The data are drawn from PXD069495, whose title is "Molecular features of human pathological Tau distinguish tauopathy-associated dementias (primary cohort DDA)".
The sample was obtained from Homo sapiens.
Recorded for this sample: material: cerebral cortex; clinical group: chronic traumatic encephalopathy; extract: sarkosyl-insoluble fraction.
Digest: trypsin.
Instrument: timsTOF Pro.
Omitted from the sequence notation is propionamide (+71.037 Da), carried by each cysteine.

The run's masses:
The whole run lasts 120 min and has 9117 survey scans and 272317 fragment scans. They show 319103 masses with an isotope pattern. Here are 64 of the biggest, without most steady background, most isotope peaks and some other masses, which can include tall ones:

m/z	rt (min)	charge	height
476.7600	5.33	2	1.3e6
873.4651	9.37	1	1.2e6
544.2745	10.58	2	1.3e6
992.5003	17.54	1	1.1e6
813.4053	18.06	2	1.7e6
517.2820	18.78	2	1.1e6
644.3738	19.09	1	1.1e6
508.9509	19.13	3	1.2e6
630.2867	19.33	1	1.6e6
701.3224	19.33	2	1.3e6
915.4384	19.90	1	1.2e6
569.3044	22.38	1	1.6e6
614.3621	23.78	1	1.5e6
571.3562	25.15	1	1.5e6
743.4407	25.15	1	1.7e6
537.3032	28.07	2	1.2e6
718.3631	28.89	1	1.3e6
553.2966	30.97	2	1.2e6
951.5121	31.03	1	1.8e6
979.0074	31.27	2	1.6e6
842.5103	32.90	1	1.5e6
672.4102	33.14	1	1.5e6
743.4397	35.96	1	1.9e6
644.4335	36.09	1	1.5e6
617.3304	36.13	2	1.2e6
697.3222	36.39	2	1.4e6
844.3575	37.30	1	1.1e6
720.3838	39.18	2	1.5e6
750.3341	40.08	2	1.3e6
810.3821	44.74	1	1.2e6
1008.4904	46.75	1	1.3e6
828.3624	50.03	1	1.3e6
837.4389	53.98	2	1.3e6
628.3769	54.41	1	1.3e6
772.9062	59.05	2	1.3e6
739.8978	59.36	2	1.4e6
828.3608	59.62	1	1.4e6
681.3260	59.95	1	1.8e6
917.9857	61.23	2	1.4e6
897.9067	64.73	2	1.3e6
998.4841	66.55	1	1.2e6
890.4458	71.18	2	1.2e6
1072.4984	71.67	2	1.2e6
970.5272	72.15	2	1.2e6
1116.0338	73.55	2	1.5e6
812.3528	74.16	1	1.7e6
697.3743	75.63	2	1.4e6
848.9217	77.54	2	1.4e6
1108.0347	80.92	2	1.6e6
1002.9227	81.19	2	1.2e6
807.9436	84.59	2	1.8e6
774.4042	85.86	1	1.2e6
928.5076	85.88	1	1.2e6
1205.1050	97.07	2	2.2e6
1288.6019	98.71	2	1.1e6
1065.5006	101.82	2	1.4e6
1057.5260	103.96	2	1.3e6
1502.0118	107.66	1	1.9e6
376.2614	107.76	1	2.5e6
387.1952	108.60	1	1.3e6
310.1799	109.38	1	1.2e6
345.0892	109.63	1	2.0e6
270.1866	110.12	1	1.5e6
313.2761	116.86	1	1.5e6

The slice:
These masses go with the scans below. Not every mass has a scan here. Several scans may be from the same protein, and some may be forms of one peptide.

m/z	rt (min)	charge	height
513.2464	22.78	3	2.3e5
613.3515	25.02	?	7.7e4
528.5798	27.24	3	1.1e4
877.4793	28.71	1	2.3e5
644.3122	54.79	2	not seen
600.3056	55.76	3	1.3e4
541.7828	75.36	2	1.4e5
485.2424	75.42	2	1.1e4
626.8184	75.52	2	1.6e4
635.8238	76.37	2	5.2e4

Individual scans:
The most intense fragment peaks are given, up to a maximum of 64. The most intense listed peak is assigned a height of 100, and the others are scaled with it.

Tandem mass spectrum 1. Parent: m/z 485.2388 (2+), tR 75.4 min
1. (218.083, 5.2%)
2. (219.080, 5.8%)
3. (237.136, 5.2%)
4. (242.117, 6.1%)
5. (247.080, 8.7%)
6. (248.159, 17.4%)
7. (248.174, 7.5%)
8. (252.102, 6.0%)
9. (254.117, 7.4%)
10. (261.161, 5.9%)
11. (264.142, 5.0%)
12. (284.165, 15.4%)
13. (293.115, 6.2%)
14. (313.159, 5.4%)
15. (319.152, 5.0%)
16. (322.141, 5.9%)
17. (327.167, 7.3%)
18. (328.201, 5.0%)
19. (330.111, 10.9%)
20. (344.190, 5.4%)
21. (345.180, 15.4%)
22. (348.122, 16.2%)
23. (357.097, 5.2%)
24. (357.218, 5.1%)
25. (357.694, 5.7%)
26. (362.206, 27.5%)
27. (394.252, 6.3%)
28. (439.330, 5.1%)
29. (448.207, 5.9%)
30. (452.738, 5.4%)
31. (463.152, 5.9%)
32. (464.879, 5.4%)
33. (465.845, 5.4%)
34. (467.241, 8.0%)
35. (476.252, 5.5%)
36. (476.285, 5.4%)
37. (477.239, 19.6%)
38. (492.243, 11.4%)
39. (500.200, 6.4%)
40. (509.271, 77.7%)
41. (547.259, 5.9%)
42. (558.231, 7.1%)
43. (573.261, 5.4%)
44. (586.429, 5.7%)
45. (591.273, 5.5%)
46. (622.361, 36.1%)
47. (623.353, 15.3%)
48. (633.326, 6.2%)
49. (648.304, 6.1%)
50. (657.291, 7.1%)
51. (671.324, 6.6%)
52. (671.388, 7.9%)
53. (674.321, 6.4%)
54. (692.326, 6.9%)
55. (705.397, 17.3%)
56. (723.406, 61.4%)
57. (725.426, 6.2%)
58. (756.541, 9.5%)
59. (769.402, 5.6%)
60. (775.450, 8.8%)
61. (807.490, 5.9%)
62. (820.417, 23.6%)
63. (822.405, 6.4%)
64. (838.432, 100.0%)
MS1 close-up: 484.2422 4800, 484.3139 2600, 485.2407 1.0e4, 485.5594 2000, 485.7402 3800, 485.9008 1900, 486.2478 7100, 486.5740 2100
Rank 1: MDTLFNTK - 0.99
Protein: Septin-11 (SEPTIN11, Q9NVA2) (or a close relative)
Peak labels: 219.080: a2, 248.159: y2, 261.161: int LF, 330.111: b3-H2O, 344.190: y3-H2O, 345.180: y3-NH3, 348.122: b3, 362.206: y3, 476.252: int TLFN, 492.243: y4-NH3, 509.271: y4, 622.361: y5, 705.397: y6-H2O, 723.406: y6, 820.417: y7-H2O, 838.432: y7

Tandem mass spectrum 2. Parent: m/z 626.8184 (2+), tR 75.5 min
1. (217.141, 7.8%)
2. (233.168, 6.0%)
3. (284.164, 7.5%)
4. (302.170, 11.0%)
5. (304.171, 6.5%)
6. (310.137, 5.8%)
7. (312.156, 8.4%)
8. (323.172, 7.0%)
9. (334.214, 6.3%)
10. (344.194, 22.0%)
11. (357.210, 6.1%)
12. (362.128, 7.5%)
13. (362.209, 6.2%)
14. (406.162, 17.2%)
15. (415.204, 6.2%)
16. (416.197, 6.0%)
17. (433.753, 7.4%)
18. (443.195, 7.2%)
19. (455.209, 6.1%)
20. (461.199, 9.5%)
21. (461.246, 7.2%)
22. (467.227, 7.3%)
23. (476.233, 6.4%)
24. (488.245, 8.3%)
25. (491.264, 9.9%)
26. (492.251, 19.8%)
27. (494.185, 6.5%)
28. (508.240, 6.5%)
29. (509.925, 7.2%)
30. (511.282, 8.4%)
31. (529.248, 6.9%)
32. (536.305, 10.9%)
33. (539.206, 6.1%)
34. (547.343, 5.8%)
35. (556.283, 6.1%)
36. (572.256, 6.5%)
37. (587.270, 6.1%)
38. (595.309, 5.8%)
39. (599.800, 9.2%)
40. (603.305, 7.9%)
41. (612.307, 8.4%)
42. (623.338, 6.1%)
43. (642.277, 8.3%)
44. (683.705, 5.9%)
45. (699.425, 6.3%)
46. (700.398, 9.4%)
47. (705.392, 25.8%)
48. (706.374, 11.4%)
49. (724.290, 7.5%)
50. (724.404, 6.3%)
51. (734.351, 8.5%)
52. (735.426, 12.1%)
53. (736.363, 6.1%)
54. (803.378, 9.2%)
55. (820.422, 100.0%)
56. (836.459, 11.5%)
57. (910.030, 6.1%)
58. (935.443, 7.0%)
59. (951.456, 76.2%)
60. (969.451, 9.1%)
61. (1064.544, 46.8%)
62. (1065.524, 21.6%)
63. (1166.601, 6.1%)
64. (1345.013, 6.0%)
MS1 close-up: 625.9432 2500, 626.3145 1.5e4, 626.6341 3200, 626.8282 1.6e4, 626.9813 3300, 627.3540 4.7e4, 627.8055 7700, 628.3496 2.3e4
Rank 1: STLMDTLFNT(-h2o)K - 0.80 or STLMDT(-h2o)LFNTK - 0.05
Protein: Septin-11 (SEPTIN11, Q9NVA2) (or a close relative)
Peak labels (top candidate): 284.164: b3-H2O, 302.170: b3, 344.194: y3, 362.209: int TLF, 415.204: b4-H2O, 467.227: y8-H2O^2, 476.233: y8^2, 491.264: y4, 705.392: y6, 803.378: y7-NH3, 820.422: y7, 951.456: y8, 1064.544: y9

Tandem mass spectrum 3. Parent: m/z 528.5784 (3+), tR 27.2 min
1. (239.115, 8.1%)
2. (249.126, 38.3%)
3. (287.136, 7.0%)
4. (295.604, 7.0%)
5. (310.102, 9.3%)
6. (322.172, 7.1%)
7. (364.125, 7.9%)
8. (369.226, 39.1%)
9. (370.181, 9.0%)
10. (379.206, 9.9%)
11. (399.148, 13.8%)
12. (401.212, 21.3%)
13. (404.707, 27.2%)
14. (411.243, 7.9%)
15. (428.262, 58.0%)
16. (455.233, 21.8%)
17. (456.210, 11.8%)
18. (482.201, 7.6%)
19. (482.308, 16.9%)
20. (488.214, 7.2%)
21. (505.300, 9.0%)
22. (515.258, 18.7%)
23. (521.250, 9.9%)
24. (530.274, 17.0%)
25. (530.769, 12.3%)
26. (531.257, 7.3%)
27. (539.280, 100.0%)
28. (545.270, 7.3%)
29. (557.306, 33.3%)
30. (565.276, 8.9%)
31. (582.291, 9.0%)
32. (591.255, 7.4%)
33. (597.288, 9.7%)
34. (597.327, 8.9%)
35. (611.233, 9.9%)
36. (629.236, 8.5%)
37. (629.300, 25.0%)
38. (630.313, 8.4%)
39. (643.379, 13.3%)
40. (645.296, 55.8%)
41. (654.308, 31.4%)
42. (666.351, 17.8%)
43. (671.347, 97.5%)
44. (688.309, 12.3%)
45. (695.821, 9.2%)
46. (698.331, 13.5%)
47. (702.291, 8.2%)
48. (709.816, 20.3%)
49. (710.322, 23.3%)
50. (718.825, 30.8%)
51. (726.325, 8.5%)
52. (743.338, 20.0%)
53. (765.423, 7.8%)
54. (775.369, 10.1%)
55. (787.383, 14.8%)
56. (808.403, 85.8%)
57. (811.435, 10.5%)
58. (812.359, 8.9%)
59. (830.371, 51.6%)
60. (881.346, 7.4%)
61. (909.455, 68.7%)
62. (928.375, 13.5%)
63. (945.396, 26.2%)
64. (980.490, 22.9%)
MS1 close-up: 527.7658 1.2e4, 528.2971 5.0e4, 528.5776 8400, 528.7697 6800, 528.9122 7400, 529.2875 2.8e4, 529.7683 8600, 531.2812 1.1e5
Rank 1: FES(fo)DPATHNEPGVR - 0.85
Protein: Septin-11 (SEPTIN11, Q9NVA2)
Peak labels: 239.115: int TH, 249.126: a2, 399.148: int S(fo)DPA, 404.707: y7^2, 428.262: y4, 455.233: y8^2, 482.201: int THNE, 521.250: int PATHN, 530.274: y10-H2O^2, 530.769: y10-NH3^2, 539.280: y10^2, 557.306: y5, 645.296: y12-H2O^2, 654.308: y12^2, 671.347: y6, 709.816: y13-H2O^2, 710.322: y13-H2O^2 iso1, 718.825: y13^2, 808.403: y7, 909.455: y8, 980.490: y9

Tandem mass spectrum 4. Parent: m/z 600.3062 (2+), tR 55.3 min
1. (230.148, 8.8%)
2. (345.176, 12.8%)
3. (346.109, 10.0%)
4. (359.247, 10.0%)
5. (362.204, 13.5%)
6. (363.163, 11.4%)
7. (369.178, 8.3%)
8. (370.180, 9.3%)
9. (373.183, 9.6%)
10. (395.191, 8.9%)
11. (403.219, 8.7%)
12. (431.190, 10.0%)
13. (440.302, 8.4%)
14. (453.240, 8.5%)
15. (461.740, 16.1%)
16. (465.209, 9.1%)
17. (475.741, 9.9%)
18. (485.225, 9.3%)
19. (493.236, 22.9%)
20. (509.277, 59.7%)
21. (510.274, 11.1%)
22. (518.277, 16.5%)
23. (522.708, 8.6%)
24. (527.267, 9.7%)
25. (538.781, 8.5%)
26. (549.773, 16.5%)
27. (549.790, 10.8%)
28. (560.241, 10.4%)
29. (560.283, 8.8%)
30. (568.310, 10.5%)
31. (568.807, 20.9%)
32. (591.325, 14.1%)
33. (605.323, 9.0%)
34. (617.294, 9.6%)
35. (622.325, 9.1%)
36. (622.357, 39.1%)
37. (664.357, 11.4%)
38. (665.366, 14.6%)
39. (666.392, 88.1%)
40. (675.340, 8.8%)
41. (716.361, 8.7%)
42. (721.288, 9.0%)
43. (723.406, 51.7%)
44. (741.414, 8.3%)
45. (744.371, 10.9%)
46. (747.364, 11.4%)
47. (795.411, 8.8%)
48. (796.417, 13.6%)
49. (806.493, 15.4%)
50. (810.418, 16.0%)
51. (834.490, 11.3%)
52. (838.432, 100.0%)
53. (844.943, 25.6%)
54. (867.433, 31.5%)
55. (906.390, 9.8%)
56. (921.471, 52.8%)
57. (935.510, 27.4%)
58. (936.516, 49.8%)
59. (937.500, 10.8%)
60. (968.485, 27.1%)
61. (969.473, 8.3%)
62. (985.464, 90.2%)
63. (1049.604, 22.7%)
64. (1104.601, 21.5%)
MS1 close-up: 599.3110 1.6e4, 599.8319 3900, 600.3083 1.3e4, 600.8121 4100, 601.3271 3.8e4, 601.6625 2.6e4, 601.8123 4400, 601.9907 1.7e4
Against scan 1, the neutral mass is about 230.13 Da heavier. Shared peaks include scan 1's y3, y4, y5, y6 and y7.
Rank 1: TLM(ox)DTLFNTK - 0.99
Protein: Septin-11 (SEPTIN11, Q9NVA2) (or a close relative)
Peak labels: 230.148: y2-H2O, 345.176: y3-NH3, 362.204: y3, 493.236: y8^2, 509.277: y4, 549.773: y9^2, 560.241: b5-H2O, 605.323: y5-NH3, 622.357: y5, 723.406: y6, 838.432: y7, 921.471: y8-CH4SO, 985.464: y8

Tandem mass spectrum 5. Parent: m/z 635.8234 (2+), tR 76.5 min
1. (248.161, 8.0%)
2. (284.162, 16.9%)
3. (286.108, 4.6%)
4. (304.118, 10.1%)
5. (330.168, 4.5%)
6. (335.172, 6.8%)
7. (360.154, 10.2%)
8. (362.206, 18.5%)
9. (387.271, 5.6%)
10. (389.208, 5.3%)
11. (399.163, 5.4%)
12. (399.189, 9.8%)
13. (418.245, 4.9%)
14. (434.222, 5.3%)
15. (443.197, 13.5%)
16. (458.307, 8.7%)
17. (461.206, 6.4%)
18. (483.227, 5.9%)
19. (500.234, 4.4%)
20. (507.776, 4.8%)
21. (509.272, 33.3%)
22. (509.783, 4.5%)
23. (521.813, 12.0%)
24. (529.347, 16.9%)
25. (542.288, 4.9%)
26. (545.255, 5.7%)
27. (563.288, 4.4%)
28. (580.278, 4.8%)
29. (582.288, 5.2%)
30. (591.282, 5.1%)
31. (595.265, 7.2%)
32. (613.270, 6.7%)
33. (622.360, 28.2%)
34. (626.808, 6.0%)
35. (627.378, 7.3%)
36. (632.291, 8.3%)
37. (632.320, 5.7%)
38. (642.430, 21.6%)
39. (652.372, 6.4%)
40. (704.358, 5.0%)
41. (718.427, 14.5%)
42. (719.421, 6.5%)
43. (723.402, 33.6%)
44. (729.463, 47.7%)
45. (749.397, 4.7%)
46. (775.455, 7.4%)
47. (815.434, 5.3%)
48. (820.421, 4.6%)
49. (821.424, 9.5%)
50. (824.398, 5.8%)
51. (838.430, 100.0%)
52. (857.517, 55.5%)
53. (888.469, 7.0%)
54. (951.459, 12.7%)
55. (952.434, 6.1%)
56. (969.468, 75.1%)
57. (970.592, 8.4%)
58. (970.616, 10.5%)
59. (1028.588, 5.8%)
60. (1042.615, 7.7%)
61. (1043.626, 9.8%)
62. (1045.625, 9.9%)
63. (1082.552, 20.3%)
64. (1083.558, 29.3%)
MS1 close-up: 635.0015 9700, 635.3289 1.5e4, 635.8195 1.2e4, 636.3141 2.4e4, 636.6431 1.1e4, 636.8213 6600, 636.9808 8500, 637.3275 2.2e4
Compared with scan 1, this peptide measures about 301.17 Da heavier. Recurring here: that scan's y2, y3, y4, y5, y6 and y7.
Rank 1: STLMDTLFNTK - 0.99
Protein: Septin-11 (SEPTIN11, Q9NVA2) (or a close relative)
Peak labels: 248.161: y2, 284.162: b3-H2O, 330.168: int DTL, 362.206: y3, 461.206: int TLMD, 509.272: y4, 622.360: y5, 626.808: parent-H2O^2, 723.402: y6, 820.421: y7-H2O, 838.430: y7, 951.459: y8-H2O, 952.434: y8-NH3, 969.468: y8, 1082.552: y9

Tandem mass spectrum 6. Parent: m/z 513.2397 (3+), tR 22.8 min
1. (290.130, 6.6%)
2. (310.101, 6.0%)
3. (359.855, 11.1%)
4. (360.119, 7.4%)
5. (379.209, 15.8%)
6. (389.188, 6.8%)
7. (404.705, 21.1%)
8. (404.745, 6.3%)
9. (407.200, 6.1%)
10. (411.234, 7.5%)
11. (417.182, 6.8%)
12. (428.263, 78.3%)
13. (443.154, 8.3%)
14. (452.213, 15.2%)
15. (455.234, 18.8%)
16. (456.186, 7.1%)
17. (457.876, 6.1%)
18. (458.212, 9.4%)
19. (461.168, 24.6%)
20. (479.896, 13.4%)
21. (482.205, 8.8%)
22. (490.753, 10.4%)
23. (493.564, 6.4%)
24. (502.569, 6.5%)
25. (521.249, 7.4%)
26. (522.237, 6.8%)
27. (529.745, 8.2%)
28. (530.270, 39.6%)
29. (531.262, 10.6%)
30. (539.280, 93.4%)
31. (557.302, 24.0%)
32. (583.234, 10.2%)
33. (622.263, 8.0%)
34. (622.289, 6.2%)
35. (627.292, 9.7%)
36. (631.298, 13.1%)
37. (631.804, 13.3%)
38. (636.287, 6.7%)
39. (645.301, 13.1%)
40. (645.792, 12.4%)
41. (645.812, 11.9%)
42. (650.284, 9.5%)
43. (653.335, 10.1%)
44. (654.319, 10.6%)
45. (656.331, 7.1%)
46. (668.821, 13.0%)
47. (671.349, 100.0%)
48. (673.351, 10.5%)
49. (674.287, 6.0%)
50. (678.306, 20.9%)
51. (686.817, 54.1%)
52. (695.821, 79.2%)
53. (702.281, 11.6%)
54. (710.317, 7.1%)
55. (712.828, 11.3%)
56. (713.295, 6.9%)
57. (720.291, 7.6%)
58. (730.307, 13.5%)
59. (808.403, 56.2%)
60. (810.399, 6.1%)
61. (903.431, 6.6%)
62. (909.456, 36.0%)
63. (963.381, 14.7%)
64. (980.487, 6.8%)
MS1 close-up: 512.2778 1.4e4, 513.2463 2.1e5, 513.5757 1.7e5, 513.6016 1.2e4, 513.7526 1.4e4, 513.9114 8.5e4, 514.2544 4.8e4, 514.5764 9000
Rank 1: FES(-h2o)DPATHNEPGVR - 0.45 or FESD(-h2o)PATHNEPGVR - 0.40
Protein: Septin-11 (SEPTIN11, Q9NVA2)
Peak labels (top candidate): 404.705: y7^2, 411.234: y4-NH3, 428.263: y4, 443.154: b4-H2O, 455.234: y8^2, 461.168: b4, 482.205: b9-H2O^2, 490.753: y9^2, 521.249: int PATHN, 530.270: y10-H2O^2, 539.280: y10^2, 557.302: y5, 622.289: y12-H2O^2, 631.298: y12^2, 631.804: y12^2 iso1, 653.335: y6-H2O, 654.319: y6-NH3, 671.349: y6, 686.817: y13-H2O^2, 695.821: y13^2, 730.307: b7, 808.403: y7, 909.456: y8, 963.381: b9-H2O, 980.487: y9

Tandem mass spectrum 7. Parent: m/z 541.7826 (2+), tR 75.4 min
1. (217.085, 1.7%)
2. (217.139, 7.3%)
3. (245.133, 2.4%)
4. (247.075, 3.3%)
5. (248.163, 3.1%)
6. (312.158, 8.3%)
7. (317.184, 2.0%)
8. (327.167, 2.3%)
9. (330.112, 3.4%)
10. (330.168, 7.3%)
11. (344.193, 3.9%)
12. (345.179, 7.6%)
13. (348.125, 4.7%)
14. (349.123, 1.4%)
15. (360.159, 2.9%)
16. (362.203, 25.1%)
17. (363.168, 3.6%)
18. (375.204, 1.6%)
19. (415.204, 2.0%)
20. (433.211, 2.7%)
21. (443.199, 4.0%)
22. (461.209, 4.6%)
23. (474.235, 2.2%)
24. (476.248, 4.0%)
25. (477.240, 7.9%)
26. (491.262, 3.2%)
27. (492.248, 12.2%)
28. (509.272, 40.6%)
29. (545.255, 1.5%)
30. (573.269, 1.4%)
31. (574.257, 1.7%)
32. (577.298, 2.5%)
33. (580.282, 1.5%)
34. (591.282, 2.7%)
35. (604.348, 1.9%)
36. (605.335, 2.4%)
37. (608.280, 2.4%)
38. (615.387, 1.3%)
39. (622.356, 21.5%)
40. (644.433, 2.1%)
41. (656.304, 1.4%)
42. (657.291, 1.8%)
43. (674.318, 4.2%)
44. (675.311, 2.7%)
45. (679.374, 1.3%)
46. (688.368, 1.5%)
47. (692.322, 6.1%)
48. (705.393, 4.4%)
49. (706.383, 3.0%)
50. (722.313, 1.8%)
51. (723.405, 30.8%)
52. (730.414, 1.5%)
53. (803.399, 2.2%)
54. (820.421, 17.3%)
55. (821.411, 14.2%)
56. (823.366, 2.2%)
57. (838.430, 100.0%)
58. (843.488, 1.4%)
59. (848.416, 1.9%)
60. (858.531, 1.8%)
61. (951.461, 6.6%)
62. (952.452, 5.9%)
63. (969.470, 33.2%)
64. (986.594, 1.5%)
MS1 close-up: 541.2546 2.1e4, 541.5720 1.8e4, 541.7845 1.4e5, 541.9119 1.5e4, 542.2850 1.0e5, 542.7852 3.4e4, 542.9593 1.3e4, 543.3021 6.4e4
Compared with scan 1, the neutral mass is about 113.09 Da heavier. Recurring here: scan 1's y2, y3, y4, y5, y6 and y7. Shifted by that mass: that scan's b3 to 461.209 (b4 here).
Rank 1: LMDTLFNTK - 0.99
Protein: Septin-11 (SEPTIN11, Q9NVA2) (or a close relative)
Peak labels: 217.139: a2, 245.133: b2, 247.075: int MD, 248.163: y2, 312.158: int DTL-H2O, 330.112: int MDT-H2O, 330.168: int DTL, 344.193: y3-H2O, 345.179: y3-NH3, 348.125: int MDT, 360.159: b3, 362.203: y3, 363.168: int FNT, 375.204: int LFN, 433.211: a4, 443.199: b4-H2O, 461.209: b4, 476.248: int TLFN, 491.262: y4-H2O, 492.248: y4-NH3, 509.272: y4, 604.348: y5-H2O, 605.335: y5-NH3, 622.356: y5, 705.393: y6-H2O, 706.383: y6-NH3, 723.405: y6, 820.421: y7-H2O, 821.411: y7-NH3, 838.430: y7, 951.461: y8-H2O, 952.452: y8-NH3, 969.470: y8

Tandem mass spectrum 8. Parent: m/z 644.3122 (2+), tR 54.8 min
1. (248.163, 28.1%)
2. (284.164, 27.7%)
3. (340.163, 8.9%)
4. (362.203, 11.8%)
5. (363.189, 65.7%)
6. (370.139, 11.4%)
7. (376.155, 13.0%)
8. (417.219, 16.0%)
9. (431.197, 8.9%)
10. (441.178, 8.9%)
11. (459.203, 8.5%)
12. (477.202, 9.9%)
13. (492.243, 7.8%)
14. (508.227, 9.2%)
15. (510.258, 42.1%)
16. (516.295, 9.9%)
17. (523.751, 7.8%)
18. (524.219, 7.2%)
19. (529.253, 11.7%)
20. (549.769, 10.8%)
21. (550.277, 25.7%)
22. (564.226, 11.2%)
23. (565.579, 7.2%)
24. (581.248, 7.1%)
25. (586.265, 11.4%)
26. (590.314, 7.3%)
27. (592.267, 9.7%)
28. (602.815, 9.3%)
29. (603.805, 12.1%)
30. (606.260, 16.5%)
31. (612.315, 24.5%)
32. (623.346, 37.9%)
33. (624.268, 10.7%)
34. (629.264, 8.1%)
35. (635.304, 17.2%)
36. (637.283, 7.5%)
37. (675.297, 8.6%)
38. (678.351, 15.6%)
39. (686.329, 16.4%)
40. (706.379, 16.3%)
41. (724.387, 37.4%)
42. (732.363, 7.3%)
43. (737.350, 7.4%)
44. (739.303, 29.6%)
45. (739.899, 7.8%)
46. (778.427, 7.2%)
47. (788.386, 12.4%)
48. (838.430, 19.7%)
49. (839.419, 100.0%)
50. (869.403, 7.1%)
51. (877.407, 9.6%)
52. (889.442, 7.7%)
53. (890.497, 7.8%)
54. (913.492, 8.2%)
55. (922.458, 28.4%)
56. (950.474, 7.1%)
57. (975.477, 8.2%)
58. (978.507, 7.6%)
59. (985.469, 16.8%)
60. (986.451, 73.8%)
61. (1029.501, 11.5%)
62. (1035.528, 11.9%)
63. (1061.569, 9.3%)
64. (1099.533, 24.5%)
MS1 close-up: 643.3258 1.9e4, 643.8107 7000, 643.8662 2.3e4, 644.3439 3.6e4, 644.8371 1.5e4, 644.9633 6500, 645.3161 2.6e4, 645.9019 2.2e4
Relative to scan 5, the neutral mass is about 16.98 Da heavier. Recurring here: that scan's y2. Shifted by that mass: that scan's y8 to 986.451, y9 to 1099.533.
Rank 1: STLM(ox)DTLFN(deam)TK - 0.98
Protein: Septin-11 (SEPTIN11, Q9NVA2) (or a close relative)
Peak labels: 248.163: y2, 284.164: b3-H2O, 363.189: y3, 376.155: int LM(ox)D, 431.197: b4-H2O, 477.202: int TLM(ox)D, 492.243: y4-H2O, 510.258: y4, 550.277: y9^2, 564.226: b5, 612.315: parent-CH4SO^2, 623.346: y5, 635.304: parent-H2O^2, 706.379: y6-H2O, 724.387: y6, 839.419: y7, 922.458: y8-CH4SO, 986.451: y8, 1099.533: y9

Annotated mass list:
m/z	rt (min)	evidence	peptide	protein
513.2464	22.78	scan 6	FES(-h2o)DPATHNEPGVR (site uncertain)	SEPTIN11
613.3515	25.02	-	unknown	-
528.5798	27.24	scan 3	FES(fo)DPATHNEPGVR	SEPTIN11
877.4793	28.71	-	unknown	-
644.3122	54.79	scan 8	STLM(ox)DTLFN(deam)TK	SEPTIN11 (or a close relative)
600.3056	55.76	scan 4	TLM(ox)DTLFNTK	SEPTIN11 (or a close relative)
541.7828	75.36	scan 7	LMDTLFNTK	SEPTIN11 (or a close relative)
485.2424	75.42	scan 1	MDTLFNTK	SEPTIN11 (or a close relative)
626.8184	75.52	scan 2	STLMDTLFNT(-h2o)K (site uncertain)	SEPTIN11 (or a close relative)
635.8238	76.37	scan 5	STLMDTLFNTK	SEPTIN11 (or a close relative)

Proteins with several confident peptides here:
- Scans 1, 2, 3, 4, 5, 6, 7 and 8: 5 peptides of Septin-11 (SEPTIN11, Q9NVA2). These scans cover residues 55-79 of its 429 residues. 4 of the peptides could also come from a close relative.